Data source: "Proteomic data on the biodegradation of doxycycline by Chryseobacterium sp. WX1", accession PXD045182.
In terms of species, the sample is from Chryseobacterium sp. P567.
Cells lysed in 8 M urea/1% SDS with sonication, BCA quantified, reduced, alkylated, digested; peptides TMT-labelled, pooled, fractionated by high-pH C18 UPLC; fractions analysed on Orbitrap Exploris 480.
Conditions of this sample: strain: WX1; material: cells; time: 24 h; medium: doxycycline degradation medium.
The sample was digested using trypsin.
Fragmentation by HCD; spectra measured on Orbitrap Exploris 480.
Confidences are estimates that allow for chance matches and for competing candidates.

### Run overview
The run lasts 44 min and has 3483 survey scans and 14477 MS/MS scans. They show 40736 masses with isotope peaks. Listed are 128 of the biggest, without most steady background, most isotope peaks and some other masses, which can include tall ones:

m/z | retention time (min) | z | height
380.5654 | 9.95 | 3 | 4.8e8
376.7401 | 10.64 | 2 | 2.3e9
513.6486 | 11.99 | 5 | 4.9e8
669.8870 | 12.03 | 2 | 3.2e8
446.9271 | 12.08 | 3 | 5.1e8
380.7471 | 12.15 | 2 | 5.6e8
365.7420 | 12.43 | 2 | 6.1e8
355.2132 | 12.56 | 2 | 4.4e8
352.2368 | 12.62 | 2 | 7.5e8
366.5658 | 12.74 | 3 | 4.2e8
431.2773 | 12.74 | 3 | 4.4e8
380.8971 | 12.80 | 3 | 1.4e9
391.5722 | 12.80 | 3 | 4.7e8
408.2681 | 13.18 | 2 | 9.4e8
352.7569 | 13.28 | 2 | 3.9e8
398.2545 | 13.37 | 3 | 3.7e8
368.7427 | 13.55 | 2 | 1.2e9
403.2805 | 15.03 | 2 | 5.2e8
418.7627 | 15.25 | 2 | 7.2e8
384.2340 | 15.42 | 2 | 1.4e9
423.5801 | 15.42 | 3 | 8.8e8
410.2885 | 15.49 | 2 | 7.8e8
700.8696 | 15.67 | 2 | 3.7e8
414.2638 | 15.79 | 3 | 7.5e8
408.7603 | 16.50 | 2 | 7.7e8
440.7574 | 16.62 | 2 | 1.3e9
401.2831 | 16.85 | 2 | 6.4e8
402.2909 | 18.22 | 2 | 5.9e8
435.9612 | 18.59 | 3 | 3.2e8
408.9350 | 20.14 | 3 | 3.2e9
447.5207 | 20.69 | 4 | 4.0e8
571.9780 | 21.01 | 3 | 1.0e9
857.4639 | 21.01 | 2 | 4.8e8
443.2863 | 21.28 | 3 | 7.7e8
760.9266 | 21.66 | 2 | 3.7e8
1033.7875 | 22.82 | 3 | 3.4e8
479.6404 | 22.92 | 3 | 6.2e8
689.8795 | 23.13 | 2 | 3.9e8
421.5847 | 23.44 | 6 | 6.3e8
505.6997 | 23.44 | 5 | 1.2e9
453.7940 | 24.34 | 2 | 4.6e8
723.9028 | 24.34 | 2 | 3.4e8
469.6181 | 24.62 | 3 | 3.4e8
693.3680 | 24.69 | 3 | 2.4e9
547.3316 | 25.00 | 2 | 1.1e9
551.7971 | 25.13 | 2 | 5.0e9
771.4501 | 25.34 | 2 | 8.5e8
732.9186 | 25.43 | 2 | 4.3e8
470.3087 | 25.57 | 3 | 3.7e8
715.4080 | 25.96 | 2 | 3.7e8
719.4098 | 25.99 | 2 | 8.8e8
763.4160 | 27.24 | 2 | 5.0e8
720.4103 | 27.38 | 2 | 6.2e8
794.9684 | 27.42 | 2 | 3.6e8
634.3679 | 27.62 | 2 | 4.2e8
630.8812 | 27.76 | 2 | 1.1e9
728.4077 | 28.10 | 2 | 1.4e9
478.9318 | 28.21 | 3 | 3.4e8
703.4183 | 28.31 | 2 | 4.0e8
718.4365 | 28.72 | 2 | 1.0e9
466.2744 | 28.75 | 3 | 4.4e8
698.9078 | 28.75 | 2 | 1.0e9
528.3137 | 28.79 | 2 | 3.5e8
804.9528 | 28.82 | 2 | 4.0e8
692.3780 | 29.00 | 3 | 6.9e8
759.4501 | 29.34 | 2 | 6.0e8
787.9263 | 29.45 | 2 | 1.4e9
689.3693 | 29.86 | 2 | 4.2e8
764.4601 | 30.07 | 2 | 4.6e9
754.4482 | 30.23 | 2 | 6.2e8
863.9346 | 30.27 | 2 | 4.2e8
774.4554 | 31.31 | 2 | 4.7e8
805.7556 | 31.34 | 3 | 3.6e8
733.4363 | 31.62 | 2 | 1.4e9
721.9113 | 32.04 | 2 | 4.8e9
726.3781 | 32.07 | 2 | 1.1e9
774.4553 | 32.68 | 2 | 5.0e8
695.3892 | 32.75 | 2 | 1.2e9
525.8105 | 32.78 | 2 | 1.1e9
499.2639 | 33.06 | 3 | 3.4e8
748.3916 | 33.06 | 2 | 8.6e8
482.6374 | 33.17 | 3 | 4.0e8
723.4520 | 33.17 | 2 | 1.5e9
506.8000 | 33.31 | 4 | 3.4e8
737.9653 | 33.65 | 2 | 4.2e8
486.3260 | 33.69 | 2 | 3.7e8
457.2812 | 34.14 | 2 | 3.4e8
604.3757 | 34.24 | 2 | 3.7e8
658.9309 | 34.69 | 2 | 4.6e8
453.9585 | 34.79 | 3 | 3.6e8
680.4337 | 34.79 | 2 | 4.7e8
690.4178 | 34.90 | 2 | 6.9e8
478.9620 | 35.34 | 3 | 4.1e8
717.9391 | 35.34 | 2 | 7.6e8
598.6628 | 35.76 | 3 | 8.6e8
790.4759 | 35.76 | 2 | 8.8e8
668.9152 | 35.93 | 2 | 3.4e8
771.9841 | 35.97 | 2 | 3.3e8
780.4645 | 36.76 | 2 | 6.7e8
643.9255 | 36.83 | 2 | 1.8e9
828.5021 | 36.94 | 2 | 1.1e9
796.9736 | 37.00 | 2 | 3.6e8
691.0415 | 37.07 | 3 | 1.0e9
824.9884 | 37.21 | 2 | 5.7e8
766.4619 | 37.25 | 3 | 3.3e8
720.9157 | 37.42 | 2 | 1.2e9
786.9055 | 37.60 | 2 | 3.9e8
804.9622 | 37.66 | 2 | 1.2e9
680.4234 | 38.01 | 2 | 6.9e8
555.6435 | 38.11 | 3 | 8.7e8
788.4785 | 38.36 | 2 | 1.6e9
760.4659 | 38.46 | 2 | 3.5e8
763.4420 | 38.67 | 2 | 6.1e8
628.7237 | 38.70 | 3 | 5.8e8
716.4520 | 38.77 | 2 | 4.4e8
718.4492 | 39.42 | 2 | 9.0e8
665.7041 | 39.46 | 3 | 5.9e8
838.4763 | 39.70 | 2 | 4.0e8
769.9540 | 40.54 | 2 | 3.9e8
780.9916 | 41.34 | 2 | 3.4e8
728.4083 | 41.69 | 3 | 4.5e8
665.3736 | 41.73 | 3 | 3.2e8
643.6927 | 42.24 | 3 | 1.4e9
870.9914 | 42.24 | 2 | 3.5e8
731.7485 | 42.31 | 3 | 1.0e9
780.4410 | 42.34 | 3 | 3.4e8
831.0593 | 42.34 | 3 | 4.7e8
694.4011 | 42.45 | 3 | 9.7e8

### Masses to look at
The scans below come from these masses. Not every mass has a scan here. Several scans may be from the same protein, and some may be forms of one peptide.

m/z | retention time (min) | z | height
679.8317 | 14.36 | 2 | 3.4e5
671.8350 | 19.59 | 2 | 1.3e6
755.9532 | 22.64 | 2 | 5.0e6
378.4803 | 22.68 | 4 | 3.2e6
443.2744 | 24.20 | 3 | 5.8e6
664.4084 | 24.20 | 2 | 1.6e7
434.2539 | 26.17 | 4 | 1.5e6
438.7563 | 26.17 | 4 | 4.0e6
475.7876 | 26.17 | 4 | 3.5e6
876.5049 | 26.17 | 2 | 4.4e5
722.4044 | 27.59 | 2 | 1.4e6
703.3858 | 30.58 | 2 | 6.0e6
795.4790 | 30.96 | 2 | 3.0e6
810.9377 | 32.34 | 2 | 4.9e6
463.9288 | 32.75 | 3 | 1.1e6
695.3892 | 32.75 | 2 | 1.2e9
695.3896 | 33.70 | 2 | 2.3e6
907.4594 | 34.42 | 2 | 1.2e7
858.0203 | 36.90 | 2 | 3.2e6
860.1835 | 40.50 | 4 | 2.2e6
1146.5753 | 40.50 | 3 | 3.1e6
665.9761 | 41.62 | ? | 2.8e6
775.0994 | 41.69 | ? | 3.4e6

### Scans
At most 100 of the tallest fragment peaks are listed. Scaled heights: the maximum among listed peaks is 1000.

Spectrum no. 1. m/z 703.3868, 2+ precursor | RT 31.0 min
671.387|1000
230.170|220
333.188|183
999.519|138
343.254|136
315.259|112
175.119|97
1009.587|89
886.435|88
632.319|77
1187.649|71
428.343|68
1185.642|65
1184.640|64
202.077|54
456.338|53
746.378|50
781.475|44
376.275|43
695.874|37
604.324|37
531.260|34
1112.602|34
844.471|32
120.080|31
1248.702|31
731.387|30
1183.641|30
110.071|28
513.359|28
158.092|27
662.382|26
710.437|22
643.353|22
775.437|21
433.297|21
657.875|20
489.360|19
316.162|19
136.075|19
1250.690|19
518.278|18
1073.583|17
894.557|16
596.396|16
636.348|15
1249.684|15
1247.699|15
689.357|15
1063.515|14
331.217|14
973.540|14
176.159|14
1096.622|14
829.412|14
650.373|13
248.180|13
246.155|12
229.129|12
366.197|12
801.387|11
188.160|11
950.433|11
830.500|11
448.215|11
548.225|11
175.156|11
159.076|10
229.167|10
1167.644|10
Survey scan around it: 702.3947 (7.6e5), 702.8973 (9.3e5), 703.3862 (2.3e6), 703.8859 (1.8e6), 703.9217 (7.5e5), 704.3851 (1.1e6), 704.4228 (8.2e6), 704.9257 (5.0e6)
Fragment ions: y1 +R 175.12; y2 +A 246.16; y3 +S 333.19; y4 +D 448.22; y7 +GAL 689.36; y8 +G 746.38; y10 +GM[+15.9949] 950.43; y11 +I 1063.52; b1 +[+229.1629]-I 343.25; b2 +I 456.34; b3 +G 513.36; b9 1073.58; y1-NH3 158.09; y2-NH3 229.13; y3-NH3 316.16; y9-CH4SO 829.41; y10-CH4SO 886.44; y11-CH4SO 999.52; b4-CH4SO 596.40; b6-CH4SO 710.44; b7-CH4SO 781.48; b8-CH4SO 894.56; b9-CH4SO 1009.59; b10-CH4SO 1096.62; a1 315.26; a2 428.34; parent-CH4SO++ 671.39; whole tag 230.17
Call: [+229.1629]-IIGM[+15.9949]GGALDSAR (prob. 99%)

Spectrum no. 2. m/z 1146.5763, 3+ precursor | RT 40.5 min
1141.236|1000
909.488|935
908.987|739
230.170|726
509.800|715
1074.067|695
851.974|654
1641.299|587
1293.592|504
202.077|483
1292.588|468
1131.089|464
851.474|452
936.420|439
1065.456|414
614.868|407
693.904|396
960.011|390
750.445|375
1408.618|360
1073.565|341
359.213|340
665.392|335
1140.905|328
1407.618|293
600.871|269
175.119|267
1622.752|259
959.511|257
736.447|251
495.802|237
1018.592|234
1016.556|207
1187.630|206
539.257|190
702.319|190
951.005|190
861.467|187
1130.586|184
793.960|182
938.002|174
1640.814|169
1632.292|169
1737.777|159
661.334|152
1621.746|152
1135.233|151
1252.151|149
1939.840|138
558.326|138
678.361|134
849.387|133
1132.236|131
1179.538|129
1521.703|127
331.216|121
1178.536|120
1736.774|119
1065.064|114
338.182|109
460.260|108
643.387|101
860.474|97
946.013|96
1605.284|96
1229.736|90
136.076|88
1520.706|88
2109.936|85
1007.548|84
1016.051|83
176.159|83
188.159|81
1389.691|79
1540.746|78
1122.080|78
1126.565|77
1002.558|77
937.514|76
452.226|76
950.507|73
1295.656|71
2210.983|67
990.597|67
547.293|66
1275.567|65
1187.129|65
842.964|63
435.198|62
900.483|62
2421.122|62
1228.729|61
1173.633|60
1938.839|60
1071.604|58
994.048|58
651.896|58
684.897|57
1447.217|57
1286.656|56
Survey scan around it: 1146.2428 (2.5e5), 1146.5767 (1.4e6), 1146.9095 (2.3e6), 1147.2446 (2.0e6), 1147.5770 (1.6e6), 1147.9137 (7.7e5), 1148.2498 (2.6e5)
Fragment ions: y1 +R 175.12; y2 +Y 338.18; y3 +N 452.23; y4 +S 539.26; y5 +Y 702.32; y6 +F 849.39; y7 +S 936.42; y8 +E 1065.46; y9 +I 1178.54; y10 +N 1292.59; y11 +D 1407.62; y12 +I 1520.71; y13 +T 1621.75; y14 +D 1736.77; y16 +SD 1938.84; b18++ 1187.13; y3-NH3 435.20; y10-NH3 1275.57; b12-NH3++ 842.96; b13-NH3++ 900.48; b14-NH3++ 951.01; b15-NH3++ 1007.55; b16-NH3++ 1065.06; b17-NH3++ 1122.08; b20-NH3++ 1286.66; parent-NH3+++ 1140.91; imm. Y 136.08; whole tag 230.17; parent-NH3+++ isotope 1141.24; y9 isotope 1179.54; y10 isotope 1293.59; y11 isotope 1408.62; y12 isotope 1521.70; y13 isotope 1622.75; y14 isotope 1737.78; y16 isotope 1939.84
Call: EK[+229.1629]SSK[+229.1629]PITGLSDDTIDNIESFYSNYR (prob. 90%)

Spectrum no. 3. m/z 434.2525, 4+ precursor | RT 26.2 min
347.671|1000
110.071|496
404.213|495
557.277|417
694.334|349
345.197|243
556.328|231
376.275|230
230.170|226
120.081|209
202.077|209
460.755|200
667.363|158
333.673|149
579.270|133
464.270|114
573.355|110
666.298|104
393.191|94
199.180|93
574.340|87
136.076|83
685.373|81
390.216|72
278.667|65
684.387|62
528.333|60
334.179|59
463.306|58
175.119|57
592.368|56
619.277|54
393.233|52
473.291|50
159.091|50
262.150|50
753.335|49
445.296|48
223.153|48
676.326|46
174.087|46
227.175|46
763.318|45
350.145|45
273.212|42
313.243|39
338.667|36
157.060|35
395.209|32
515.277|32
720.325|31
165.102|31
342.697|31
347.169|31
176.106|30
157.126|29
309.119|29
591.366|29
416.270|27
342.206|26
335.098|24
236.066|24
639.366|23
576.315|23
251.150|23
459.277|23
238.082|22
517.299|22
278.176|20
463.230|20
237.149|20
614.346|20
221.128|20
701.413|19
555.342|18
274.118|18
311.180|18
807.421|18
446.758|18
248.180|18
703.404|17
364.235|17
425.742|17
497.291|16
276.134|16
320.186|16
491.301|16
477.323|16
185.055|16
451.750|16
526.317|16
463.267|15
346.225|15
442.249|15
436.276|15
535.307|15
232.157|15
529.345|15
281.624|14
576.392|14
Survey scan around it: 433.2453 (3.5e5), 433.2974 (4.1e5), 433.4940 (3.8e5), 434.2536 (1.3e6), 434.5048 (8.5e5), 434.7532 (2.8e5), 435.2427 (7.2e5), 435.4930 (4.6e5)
Fragment ions: nothing assigned
Call: no confident match

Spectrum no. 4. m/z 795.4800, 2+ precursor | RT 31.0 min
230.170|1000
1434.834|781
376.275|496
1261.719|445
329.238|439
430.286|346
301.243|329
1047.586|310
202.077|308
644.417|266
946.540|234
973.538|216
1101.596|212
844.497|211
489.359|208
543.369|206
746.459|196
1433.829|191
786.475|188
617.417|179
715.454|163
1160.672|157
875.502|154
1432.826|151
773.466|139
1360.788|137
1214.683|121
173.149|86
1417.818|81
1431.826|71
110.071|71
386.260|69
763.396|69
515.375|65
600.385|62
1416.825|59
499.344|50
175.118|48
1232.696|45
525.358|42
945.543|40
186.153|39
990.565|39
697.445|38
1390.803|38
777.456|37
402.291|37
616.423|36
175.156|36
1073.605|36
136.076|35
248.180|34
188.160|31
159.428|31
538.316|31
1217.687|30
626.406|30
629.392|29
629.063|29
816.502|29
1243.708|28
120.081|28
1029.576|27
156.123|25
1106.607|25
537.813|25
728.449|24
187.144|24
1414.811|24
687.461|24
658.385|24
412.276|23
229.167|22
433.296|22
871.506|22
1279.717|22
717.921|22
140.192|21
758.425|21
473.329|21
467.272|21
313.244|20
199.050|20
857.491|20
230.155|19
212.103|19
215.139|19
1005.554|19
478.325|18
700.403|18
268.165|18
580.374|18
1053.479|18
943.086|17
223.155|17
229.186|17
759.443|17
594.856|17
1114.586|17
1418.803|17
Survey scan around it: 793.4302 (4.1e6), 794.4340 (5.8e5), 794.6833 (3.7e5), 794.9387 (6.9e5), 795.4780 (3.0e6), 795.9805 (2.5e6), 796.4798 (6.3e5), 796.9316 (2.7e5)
Fragment ions: y1 +K[+229.1629] 376.28; y2 +L 489.36; y3 +Q 617.42; y4 +E 746.46; y5 +E 875.50; y6 +A 946.54; y7 +T 1047.59; y8 +L 1160.67; y9 +T 1261.72; b1 +[+229.1629]-V 329.24; b2 +T 430.29; b3 +L 543.37; b4 +T 644.42; b5 +A 715.45; b6 +E 844.50; b7 +E 973.54; b8 +Q 1101.60; b9 +L 1214.68; y3-NH3 600.39; y4-H2O 728.45; y5-H2O 857.49; y7-H2O 1029.58; y9-H2O 1243.71; b2-H2O 412.28; b3-H2O 525.36; b4-H2O 626.41; b5-H2O 697.45; a1 301.24; a2 402.29; a3 515.38; a4 616.42; a5 687.46; a6 816.50; a7 945.54; a8 1073.61; parent-H2O++ 786.48; int(TL-CO) 187.14; int(TL) 215.14; whole tag 230.17
Call: [+229.1629]-VTLTAEEQLK[+229.1629] (prob. 99%)

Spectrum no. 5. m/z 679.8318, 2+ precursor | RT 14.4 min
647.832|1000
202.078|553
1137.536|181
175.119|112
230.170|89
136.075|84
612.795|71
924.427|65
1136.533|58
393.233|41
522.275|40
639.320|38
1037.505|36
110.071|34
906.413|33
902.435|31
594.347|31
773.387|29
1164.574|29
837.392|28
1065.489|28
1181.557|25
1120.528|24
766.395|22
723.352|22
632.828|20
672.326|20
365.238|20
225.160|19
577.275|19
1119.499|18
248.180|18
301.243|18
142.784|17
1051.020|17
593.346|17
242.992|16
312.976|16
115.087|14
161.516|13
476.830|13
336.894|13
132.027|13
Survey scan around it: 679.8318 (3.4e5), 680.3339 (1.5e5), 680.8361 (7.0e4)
Fragment ions: y1 +R 175.12; b1 +[+229.1629]-Y 393.23; b2 +E 522.28; b4 +NS 723.35; b5 +N 837.39; b6 +S 924.43; b7 +L 1037.51; y7-CH4SO 773.39; y8-CH4SO 902.44; b6-H2O 906.41; a1 365.24; parent-CH4SO++ 647.83; imm. Y 136.08; whole tag 230.17
Call: [+229.1629]-YENSNSLM[+15.9949]R (prob. 99%)

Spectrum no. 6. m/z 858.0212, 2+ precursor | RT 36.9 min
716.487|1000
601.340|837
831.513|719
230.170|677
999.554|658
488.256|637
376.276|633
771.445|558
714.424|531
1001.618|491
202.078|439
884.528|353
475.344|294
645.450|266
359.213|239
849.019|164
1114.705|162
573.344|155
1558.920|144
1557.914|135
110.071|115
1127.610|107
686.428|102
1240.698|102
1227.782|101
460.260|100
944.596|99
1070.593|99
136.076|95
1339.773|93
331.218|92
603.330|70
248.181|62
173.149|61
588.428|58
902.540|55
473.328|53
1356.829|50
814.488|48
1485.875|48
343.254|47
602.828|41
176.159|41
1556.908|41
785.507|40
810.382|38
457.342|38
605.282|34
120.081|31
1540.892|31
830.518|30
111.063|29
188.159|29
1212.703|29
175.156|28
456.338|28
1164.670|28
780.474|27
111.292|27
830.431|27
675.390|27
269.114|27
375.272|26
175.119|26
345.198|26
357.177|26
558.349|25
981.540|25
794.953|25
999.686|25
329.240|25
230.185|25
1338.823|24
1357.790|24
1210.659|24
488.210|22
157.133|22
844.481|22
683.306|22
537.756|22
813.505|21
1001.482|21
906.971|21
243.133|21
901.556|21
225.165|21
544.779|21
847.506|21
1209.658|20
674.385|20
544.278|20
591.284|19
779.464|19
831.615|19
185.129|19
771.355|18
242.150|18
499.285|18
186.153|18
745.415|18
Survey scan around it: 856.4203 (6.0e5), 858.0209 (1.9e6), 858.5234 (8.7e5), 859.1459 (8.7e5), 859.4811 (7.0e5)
Fragment ions: y1 +K[+229.1629] 376.28; y2 +V 475.34; y3 +I 588.43; y4 +G 645.45; y5 +A 716.49; y6 +N[+0.9840] 831.51; y7 +I 944.60; y8 +G 1001.62; y9 +I 1114.71; y10 +L 1227.78; y11 +E 1356.83; b1 +[+229.1629]-E 359.21; b2 +E 488.26; b3 +L 601.34; b4 +I 714.42; b5 +G 771.45; b6 +I 884.53; b7 +N[+0.9840] 999.55; b8 +A 1070.59; b9 +G 1127.61; b10 +I 1240.70; b11 +V 1339.77; y6-NH3 814.49; y11-H2O 1338.82; b7-H2O 981.54; a1 331.22; a2 460.26; a3 573.34; a4 686.43; a10 1212.70; parent-H2O++ 849.02; int(AGI) 242.15; int(EL) 243.13; int(GIN[+0.9840]A) 357.18; whole tag 230.17
Call: [+229.1629]-EELIGIN[+0.9840]AGIVK[+229.1629] (prob. 99%)

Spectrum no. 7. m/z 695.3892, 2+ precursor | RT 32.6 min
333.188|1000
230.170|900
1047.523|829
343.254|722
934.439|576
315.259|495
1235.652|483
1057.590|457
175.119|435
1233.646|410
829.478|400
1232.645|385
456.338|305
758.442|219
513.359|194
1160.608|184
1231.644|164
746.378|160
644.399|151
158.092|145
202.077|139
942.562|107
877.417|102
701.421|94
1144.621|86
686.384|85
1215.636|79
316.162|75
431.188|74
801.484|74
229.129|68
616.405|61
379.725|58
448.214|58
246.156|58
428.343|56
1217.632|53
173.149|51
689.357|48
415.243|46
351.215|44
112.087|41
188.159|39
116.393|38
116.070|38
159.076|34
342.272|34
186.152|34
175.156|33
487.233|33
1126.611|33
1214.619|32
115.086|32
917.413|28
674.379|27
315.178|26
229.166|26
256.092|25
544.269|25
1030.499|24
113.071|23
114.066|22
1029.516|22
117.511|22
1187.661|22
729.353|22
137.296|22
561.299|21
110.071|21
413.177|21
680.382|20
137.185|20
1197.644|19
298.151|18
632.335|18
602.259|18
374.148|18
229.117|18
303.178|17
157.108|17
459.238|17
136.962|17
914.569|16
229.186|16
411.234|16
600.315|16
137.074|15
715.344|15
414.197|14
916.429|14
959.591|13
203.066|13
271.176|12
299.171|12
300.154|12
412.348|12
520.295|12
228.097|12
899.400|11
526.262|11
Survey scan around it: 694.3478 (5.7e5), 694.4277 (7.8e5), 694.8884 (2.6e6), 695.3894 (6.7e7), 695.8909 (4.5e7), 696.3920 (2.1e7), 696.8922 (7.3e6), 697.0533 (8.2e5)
Compared with scan 1, the neutral mass is about 16.00 Da lighter. Recurring here: scan 1's b2, b3, y1, y2, y3, y4, y7 and y8. Moved by the same mass: that scan's b9 to 1057.59, y10 to 934.44, y11 to 1047.52.
Fragment ions: y1 +R 175.12; y2 +A 246.16; y3 +S 333.19; y4 +D 448.21; y5 +L 561.30; y6 +A 632.34; y7 +G 689.36; y8 +G 746.38; y9 +M 877.42; y10 +G 934.44; y11 +I 1047.52; b1 +[+229.1629]-I 343.25; b2 +I 456.34; b3 +G 513.36; b4 +M 644.40; b5 +G 701.42; b6 +G 758.44; b7 +A 829.48; b8 +L 942.56; b9 +D 1057.59; b10 +S 1144.62; y1-H2O 157.11; y1-NH3 158.09; y2-NH3 229.13; y3-H2O 315.18; y3-NH3 316.16; y4-NH3 431.19; y5-NH3 544.27; y8-NH3 729.35; y10-H2O 916.43; y10-NH3 917.41; y11-H2O 1029.52; y11-NH3 1030.50; b10-H2O 1126.61; b11-H2O 1197.64; a1 315.26; a2 428.34; a4 616.41; a7 801.48; a8 914.57; parent-H2O++ 686.38; int(SA) 159.08; int(DS) 203.07; int(LD) 229.12; int(GGAL) 299.17; int(ALD) 300.15; imm. R-NH3 112.09; whole tag 230.17
Call: [+229.1629]-IIGMGGALDSAR (prob. 99%)

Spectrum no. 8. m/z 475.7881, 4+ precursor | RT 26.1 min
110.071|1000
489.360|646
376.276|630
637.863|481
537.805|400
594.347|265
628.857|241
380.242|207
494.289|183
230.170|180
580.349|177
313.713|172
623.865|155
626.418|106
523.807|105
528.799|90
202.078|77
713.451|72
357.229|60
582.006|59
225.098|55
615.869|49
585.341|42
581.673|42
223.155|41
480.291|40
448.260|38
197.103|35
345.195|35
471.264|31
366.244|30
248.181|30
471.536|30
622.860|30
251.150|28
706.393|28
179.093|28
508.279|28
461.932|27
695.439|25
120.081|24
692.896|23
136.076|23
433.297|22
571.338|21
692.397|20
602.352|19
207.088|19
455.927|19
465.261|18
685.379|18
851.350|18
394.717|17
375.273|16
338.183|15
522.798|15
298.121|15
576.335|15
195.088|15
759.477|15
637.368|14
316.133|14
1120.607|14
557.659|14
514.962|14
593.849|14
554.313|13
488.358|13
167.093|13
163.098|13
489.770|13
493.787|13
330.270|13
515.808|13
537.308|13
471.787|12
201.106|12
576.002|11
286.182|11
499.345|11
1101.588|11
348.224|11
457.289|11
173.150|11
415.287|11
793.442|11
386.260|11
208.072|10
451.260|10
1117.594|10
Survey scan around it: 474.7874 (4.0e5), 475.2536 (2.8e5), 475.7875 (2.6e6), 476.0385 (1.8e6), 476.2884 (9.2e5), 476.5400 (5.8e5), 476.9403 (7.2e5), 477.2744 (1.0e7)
Fragment ions: y1 +K[+229.1629] 376.28; y2 +L 489.36; y3 +H 626.42; y3++ 313.71; y4 +S 713.45; y4++ 357.23; y6++ +SL 457.29; y8++ +PM 571.34; b1 +[+229.1629]-D 345.20; b3 +GK[+229.1629] 759.48; b3++ 380.24; b5++ +PM 494.29; b6++ +S 537.81; b7++ +L 594.35; b8++ +S 637.86; b9++ +H 706.39; b9+++ 471.26; y4-H2O 695.44; y4-H2O++ 348.22; b6-H2O++ 528.80; b7-H2O++ 585.34; b8-H2O++ 628.86; parent-NH3++++ 471.54; int(SH-CO) 197.10; int(SH-H2O) 207.09; int(HL-CO) 223.16; int(SH) 225.10; int(HL) 251.15; int(PMS-H2O) 298.12; int(PMS) 316.13; int(LSH) 338.18; int(GK[+229.1629]) 415.29; imm. H 110.07; whole tag 230.17; parent-NH3++++ isotope 471.79
Call: [+229.1629]-DGK[+229.1629]PMSLSHLK[+229.1629] (prob. 99%)

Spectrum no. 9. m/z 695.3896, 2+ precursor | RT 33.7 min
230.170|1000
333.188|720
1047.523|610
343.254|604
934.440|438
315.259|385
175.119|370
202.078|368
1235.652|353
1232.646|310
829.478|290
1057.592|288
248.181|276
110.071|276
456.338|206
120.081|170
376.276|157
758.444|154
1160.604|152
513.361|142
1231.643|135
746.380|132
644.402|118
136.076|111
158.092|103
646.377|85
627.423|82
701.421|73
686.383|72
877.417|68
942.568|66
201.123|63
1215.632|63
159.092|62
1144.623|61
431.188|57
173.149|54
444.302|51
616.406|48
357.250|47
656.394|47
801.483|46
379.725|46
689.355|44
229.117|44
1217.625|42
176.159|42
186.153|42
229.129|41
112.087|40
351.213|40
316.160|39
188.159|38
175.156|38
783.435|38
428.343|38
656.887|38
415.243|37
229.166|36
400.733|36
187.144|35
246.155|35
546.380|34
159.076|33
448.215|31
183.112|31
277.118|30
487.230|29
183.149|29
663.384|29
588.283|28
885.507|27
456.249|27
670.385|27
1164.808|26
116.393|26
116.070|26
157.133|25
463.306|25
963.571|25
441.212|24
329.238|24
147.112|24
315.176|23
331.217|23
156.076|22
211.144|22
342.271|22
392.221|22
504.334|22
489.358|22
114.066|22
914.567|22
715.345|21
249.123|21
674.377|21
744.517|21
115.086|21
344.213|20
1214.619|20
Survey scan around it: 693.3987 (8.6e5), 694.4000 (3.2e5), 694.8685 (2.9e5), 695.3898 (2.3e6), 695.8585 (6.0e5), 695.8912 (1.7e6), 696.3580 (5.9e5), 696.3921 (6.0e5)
The same precursor as scan 7. The peaks in common include that scan's y2, y3, y4, y7, y8, y9, y10 and y11.
Fragment ions: y1 +R 175.12; y2 +A 246.16; y3 +S 333.19; y4 +D 448.22; y7 +GAL 689.36; y8 +G 746.38; y9 +M 877.42; y10 +G 934.44; y11 +I 1047.52; b1 +[+229.1629]-I 343.25; b2 +I 456.34; b3 +G 513.36; b4 +M 644.40; b5 +G 701.42; b6 +G 758.44; b7 +A 829.48; b8 +L 942.57; b9 +D 1057.59; b10 +S 1144.62; y1-NH3 158.09; y2-NH3 229.13; y3-H2O 315.18; y3-NH3 316.16; y4-NH3 431.19; a1 315.26; a2 428.34; a4 616.41; a7 801.48; a8 914.57; parent-H2O++ 686.38; int(SA) 159.08; int(LD-CO) 201.12; int(LD) 229.12; imm. R-NH3 112.09; whole tag 230.17
Call: [+229.1629]-IIGMGGALDSAR (prob. 99%)

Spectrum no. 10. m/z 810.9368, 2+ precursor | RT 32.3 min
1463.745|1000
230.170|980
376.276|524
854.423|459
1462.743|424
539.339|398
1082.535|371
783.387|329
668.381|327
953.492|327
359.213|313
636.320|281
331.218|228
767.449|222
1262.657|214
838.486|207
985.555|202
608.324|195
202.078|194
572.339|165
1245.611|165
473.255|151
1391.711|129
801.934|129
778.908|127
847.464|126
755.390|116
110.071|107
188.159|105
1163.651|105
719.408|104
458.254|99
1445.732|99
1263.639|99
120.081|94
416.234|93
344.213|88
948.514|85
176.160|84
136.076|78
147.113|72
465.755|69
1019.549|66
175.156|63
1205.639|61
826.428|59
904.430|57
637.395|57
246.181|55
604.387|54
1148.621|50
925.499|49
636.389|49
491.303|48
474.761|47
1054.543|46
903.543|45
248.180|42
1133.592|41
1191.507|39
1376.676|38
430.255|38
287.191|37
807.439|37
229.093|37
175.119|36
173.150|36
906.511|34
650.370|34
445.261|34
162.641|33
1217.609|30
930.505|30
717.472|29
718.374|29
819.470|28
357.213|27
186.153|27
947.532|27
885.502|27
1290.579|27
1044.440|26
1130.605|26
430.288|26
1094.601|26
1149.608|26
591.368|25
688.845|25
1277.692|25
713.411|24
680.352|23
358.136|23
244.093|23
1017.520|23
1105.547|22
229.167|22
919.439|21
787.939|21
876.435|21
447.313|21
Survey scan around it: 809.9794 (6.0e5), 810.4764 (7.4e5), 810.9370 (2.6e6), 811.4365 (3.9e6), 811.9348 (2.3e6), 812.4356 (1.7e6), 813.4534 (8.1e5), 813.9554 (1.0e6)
Fragment ions: y1 +K[+229.1629] 376.28; y2 +Y 539.34; y3 +E 668.38; y4 +V 767.45; y5 +A 838.49; y6 +F 985.56; y7 +Y 1148.62; y8 +G 1205.64; y9 +G 1262.66; b1 +[+229.1629]-E 359.21; b2 +G 416.23; b3 +G 473.26; b4 +Y 636.32; b5 +F 783.39; b6 +A 854.42; b7 +V 953.49; b8 +E 1082.54; y3-H2O 650.37; y7-H2O 1130.61; a1 331.22; a3 445.26; a4 608.32; a5 755.39; a6 826.43; a7 925.50; a8 1054.54; parent-H2O++ 801.93; imm. F 120.08; imm. Y 136.08; whole tag 230.17
Call: [+229.1629]-EGGYFAVEYK[+229.1629] (prob. 99%)

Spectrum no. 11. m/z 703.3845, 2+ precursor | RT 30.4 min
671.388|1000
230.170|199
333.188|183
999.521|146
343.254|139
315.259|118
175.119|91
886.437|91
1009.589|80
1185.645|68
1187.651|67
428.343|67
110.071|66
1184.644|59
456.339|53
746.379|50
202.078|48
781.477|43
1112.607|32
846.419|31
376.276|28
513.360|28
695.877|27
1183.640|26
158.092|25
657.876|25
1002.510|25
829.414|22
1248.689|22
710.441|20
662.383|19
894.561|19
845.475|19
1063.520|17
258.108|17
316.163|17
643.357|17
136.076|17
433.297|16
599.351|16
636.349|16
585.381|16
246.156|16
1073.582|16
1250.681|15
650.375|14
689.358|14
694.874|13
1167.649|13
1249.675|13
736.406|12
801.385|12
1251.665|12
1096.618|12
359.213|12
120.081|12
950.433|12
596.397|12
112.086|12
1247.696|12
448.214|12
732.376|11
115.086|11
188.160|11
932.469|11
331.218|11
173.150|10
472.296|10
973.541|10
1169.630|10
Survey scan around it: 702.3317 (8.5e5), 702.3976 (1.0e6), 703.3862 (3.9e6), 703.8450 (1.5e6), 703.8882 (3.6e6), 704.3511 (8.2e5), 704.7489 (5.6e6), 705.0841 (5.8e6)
The same precursor as scan 1. Recurring here: that scan's y1, y2, y3, y4, y7, y8, y10 and y11.
Fragment ions: y1 +R 175.12; y2 +A 246.16; y3 +S 333.19; y4 +D 448.21; y7 +GAL 689.36; y8 +G 746.38; y10 +GM[+15.9949] 950.43; y11 +I 1063.52; b1 +[+229.1629]-I 343.25; b2 +I 456.34; b3 +G 513.36; b7 845.48; b9 +LD 1073.58; y1-NH3 158.09; y3-NH3 316.16; y9-CH4SO 829.41; y10-CH4SO 886.44; y11-CH4SO 999.52; b4-CH4SO 596.40; b6-CH4SO 710.44; b7-CH4SO 781.48; b8-CH4SO 894.56; b9-CH4SO 1009.59; b10-CH4SO 1096.62; b11-CH4SO 1167.65; a1 315.26; a2 428.34; parent-CH4SO++ 671.39; parent-NH3++ 694.87; imm. R-NH3 112.09; whole tag 230.17
Call: [+229.1629]-IIGM[+15.9949]GGALDSAR (prob. 99%)

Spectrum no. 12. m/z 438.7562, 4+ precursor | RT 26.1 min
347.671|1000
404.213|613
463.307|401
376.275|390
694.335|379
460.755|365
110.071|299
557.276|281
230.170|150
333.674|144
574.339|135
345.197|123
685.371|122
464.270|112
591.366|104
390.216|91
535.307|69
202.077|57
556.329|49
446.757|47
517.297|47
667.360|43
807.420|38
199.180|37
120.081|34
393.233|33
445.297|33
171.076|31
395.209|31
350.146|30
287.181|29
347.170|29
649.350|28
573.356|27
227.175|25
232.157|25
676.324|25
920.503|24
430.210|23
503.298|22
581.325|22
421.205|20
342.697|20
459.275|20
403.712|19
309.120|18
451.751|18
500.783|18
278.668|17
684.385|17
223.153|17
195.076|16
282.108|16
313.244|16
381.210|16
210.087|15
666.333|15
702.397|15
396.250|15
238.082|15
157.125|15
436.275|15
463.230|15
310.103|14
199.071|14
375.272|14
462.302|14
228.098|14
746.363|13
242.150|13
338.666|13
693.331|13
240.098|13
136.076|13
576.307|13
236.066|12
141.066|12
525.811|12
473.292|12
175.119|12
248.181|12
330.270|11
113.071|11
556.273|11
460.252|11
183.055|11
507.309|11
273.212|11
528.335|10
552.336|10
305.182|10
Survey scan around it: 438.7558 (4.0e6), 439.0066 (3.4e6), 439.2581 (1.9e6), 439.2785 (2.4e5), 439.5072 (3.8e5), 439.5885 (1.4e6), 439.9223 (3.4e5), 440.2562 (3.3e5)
Fragment ions: y1 +K[+229.1629] 376.28; y2 +S 463.31; y2++ 232.16; y3 +Q 591.37; b1 +[+229.1629]-D 345.20; b3 +PD 557.28; b4 +H 694.34; b4++ 347.67; b5 +I 807.42; b5++ 404.21; b6 +L 920.50; b6++ 460.76; b7++ +I 517.30; b8++ +Q 581.33; y2-H2O 445.30; y2-H2O++ 223.15; y3-H2O 573.36; y3-NH3 574.34; y3-H2O++ 287.18; y4-NH3 702.40; b4-H2O 676.32; b4-H2O++ 338.67; b5-H2O++ 395.21; b6-H2O++ 451.75; int(IL-CO) 199.18; int(IL) 227.18; int(IQ) 242.15; int(PDH) 350.15; int(PDHI) 463.23; imm. H 110.07; whole tag 230.17
Call: [+229.1629]-DPDHILIQQSK[+229.1629] (prob. 99%)

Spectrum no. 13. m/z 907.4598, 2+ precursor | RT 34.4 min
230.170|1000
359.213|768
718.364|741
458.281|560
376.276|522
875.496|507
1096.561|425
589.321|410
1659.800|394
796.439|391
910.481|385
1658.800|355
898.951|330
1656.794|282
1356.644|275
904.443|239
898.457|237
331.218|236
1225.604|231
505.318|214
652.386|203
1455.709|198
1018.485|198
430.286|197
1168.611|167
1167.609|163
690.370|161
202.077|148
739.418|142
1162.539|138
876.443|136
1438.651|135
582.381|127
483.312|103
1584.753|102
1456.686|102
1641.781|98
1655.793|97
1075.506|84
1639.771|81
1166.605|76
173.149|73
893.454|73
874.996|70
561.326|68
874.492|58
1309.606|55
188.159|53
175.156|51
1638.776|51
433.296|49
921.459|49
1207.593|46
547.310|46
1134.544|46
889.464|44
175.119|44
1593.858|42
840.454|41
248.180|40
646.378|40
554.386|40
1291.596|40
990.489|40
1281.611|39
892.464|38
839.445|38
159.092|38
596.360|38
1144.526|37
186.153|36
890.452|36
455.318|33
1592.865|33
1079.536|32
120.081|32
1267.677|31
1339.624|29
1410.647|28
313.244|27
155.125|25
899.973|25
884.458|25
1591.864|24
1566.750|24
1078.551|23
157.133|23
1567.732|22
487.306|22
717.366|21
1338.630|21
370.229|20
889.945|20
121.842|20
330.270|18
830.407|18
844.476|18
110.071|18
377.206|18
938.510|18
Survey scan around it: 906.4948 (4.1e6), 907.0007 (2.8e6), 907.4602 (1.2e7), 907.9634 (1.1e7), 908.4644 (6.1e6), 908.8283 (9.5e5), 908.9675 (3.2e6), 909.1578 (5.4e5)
Fragment ions: y1 +K[+229.1629] 376.28; y2 +E 505.32; y3 +F 652.39; y4 +S 739.42; y5 +G 796.44; y6 +N 910.48; y7 +W 1096.56; y8 +E 1225.60; y9 +M 1356.64; y10 +V 1455.71; b1 +[+229.1629]-E 359.21; b2 +V 458.28; b3 +M 589.32; b4 +E 718.36; b5 +W 904.44; b6 +N 1018.49; b7 +G 1075.51; b8 +S 1162.54; b9 +F 1309.61; b10 +E 1438.65; y2-H2O 487.31; y6-H2O 892.46; y6-NH3 893.45; y7-H2O 1078.55; y7-NH3 1079.54; y8-H2O 1207.59; y9-H2O 1338.63; y9-NH3 1339.62; b8-H2O 1144.53; b9-H2O 1291.60; a1 331.22; a2 430.29; a3 561.33; a4 690.37; a5 876.44; a6 990.49; a8 1134.54; a9 1281.61; a10 1410.65; parent-H2O++ 898.46; parent-NH3++ 898.95; imm. F 120.08; imm. W 159.09; whole tag 230.17
Call: [+229.1629]-EVMEWNGSFEK[+229.1629] (prob. 99%)
Likely co-fragmented peptide: [+229.1629]-M[+15.9949]GLVPMVNEYGK[+229.1629] [z=2] - y2 433.30; b3 547.31; y3 596.36; b4 646.38; y5 839.45; y6 938.51; y8 1166.61

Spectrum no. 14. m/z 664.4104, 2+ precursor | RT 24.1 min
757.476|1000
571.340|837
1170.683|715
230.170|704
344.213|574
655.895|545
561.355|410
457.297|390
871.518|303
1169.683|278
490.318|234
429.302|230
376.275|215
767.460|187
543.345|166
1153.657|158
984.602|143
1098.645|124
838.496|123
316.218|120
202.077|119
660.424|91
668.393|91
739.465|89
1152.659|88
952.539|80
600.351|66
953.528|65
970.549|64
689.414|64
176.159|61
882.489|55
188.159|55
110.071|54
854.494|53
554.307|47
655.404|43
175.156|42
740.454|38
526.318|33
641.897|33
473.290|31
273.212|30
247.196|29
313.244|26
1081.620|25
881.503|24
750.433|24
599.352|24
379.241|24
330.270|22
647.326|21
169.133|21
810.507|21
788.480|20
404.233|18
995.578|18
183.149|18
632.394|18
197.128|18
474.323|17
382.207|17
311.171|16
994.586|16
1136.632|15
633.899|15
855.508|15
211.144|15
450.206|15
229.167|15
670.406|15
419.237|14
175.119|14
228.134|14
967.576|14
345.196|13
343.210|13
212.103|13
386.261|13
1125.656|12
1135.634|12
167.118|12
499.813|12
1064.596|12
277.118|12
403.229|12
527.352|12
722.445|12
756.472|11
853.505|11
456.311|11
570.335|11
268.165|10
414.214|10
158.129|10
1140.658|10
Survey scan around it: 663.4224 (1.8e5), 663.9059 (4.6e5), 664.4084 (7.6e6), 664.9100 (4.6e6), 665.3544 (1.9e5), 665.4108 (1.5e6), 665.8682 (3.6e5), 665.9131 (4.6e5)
Fragment ions: y1 +K[+229.1629] 376.28; y2 +N 490.32; y3 +A 561.36; y4 +V 660.42; y5 +P 757.48; y5++ 379.24; y6 +N 871.52; y7 +L 984.60; b1 +[+229.1629]-N 344.21; b2 +L 457.30; b3 +N 571.34; b4 +P 668.39; b5 +V 767.46; b6 +A 838.50; b7 +N 952.54; y2-NH3 473.29; y5-NH3 740.45; y6-NH3 854.49; y7-NH3 967.58; b5-NH3 750.43; a1 316.22; a2 429.30; a3 543.35; a5 739.47; a6 810.51; parent-H2O++ 655.40; parent-NH3++ 655.90; int(PV-CO) 169.13; int(PV) 197.13; int(NP) 212.10; int(LN) 228.13; int(PVA) 268.17; int(NPV) 311.17; int(NPVA) 382.21; whole tag 230.17
Call: [+229.1629]-NLNPVANK[+229.1629] (prob. 99%)

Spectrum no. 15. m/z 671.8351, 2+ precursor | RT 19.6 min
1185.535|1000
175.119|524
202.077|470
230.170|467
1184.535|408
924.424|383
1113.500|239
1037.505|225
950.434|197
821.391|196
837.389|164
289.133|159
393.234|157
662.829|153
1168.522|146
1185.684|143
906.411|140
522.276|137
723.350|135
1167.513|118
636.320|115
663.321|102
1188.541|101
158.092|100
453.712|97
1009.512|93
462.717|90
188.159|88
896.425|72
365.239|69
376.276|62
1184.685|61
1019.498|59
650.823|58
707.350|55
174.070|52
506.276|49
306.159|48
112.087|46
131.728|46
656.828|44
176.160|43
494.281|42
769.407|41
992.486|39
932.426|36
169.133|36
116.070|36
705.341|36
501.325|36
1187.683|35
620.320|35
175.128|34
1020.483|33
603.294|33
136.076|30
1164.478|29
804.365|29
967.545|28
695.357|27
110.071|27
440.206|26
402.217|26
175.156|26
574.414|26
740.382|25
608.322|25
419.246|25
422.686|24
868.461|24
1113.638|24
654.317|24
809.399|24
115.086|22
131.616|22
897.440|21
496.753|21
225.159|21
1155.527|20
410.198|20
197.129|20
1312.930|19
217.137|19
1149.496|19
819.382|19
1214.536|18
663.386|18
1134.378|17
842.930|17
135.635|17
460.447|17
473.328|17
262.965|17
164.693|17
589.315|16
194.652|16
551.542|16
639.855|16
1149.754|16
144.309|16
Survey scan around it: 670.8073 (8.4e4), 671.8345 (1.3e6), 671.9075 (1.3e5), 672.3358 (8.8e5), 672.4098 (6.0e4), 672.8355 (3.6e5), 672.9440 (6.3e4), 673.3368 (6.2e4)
Against scan 5, the neutral mass is about 15.99 Da lighter. The peaks in common include that scan's b1, b2, b4, b5, b6, b7 and y1.
Fragment ions: y1 +R 175.12; y2 +M 306.16; y3 +L 419.25; y4 +S 506.28; y5 +N 620.32; y6 +S 707.35; y7 +N 821.39; y8 +E 950.43; b1 +[+229.1629]-Y 393.23; b2 +E 522.28; b3 +N 636.32; b4 +S 723.35; b5 +N 837.39; b6 +S 924.42; b7 +L 1037.51; y1-NH3 158.09; y2-NH3 289.13; y3-NH3 402.22; y5-NH3 603.29; y7-NH3 804.37; y8-H2O 932.43; b4-H2O 705.34; b5-H2O 819.38; b6-H2O 906.41; b7-H2O 1019.50; b7-NH3 1020.48; a1 365.24; a2 494.28; a3 608.32; a4 695.36; a5 809.40; a6 896.43; a7 1009.51; parent-H2O++ 662.83; parent-NH3++ 663.32; imm. R-NH3 112.09; imm. Y 136.08; whole tag 230.17
Call: [+229.1629]-YENSNSLMR (prob. 99%)

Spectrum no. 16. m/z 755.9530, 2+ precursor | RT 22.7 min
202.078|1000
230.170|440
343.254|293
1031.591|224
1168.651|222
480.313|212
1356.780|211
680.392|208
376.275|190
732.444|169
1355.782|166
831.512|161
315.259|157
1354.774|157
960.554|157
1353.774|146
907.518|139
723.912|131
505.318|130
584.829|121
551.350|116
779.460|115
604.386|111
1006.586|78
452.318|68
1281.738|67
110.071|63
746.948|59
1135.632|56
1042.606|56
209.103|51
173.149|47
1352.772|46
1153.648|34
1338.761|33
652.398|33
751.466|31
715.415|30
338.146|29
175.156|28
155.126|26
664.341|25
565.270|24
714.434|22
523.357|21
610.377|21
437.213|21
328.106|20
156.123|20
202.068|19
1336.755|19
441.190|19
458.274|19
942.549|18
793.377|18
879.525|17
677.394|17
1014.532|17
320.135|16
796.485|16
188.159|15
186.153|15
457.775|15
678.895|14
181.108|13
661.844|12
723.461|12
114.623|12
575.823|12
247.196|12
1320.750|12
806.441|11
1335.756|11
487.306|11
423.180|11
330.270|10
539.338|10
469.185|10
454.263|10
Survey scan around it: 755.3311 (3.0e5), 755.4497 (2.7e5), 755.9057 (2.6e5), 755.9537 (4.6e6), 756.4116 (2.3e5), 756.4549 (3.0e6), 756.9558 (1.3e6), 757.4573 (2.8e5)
Fragment ions: y1 +K[+229.1629] 376.28; y2 +E 505.32; y3 +V 604.39; y4 +Q 732.44; y5 +V 831.51; y6 +E 960.55; y7 +A 1031.59; y8 +H 1168.65; y8++ 584.83; b1 +[+229.1629]-L 343.25; b2 +H 480.31; b3 +A 551.35; b4 +E 680.39; b5 +V 779.46; b6 +Q 907.52; b6++ 454.26; b7 +V 1006.59; b8 +E 1135.63; y2-H2O 487.31; y4-H2O 714.43; y4-NH3 715.42; y6-H2O 942.55; y8-H2O++ 575.82; a1 315.26; a2 452.32; a3 523.36; a4 652.40; a5 751.47; a6 879.53; parent-H2O++ 746.95; int(HA-CO) 181.11; int(HA) 209.10; int(HAE-H2O) 320.14; int(HAE) 338.15; int(HAEV) 437.21; imm. H 110.07; whole tag 230.17
Call: [+229.1629]-LHAEVQVEK[+229.1629] (prob. 99%)

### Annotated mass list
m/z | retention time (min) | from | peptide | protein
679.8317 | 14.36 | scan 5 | [+229.1629]-YENSNSLM[+15.9949]R | WG repeat-containing protein (A0A411DRH0)
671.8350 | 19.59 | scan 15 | [+229.1629]-YENSNSLMR | WG repeat-containing protein (A0A411DRH0)
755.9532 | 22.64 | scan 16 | [+229.1629]-LHAEVQVEK[+229.1629] | SRPBCC domain-containing protein (A0A411DM67)
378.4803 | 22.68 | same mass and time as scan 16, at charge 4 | [+229.1629]-LHAEVQVEK[+229.1629] | SRPBCC domain-containing protein (A0A411DM67)
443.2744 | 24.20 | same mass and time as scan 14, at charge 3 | [+229.1629]-NLNPVANK[+229.1629] | WG repeat-containing protein (A0A411DRH0)
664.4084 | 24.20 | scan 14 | [+229.1629]-NLNPVANK[+229.1629] | WG repeat-containing protein (A0A411DRH0)
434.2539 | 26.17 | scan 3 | unassigned | -
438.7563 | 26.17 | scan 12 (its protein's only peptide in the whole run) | [+229.1629]-DPDHILIQQSK[+229.1629] | YdhG-like domain-containing protein (A0A411DLA0) (rests on one peptide)
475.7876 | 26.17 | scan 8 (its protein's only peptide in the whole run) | [+229.1629]-DGK[+229.1629]PMSLSHLK[+229.1629] | Exopolyphosphatase (A0A411DJF8) (rests on one peptide)
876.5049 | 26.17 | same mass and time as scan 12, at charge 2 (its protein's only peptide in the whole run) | [+229.1629]-DPDHILIQQSK[+229.1629] | YdhG-like domain-containing protein (A0A411DLA0) (rests on one peptide)
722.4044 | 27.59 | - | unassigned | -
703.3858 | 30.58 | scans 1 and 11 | [+229.1629]-IIGM[+15.9949]GGALDSAR | Malate dehydrogenase (A0A1Z3W3L9)
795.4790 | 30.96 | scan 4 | [+229.1629]-VTLTAEEQLK[+229.1629] | Malate dehydrogenase (A0A1Z3W3L9)
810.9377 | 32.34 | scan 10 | [+229.1629]-EGGYFAVEYK[+229.1629] | WG repeat-containing protein (A0A411DRH0)
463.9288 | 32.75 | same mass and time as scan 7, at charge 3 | [+229.1629]-IIGMGGALDSAR | Malate dehydrogenase (A0A1Z3W3L9)
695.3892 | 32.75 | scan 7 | [+229.1629]-IIGMGGALDSAR | Malate dehydrogenase (A0A1Z3W3L9)
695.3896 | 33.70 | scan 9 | [+229.1629]-IIGMGGALDSAR | Malate dehydrogenase (A0A1Z3W3L9)
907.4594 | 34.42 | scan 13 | [+229.1629]-EVMEWNGSFEK[+229.1629] | SRPBCC domain-containing protein (A0A411DM67)
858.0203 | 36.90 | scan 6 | [+229.1629]-EELIGIN[+0.9840]AGIVK[+229.1629] | Malate dehydrogenase (A0A1Z3W3L9)
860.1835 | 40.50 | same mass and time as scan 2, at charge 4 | EK[+229.1629]SSK[+229.1629]PITGLSDDTIDNIESFYSNYR | WG repeat-containing protein (A0A411DRH0)
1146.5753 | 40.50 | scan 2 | EK[+229.1629]SSK[+229.1629]PITGLSDDTIDNIESFYSNYR | WG repeat-containing protein (A0A411DRH0)
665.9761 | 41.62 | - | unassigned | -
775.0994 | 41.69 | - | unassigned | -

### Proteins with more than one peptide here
- Scans 1, 4, 6, 7, 9 and 11: 3 peptides of Malate dehydrogenase (EG352_09885, A0A1Z3W3L9, Chryseobacterium indologenes). These scans cover residues 89-100, 140-151 and 282-291 of its 308 residues.
- Scans 2, 5, 10, 14 and 15: 4 peptides of WG repeat-containing protein (EU348_17940, A0A411DRH0, Chryseobacterium indologenes). These scans cover residues 71-78, 181-190, 195-203 and 264-289 of its 509 residues.
- Scans 13 and 16: 2 peptides of SRPBCC domain-containing protein (EU348_09800, A0A411DM67, Chryseobacterium indologenes). These scans cover residues 93-103 and 115-123 of its 152 residues.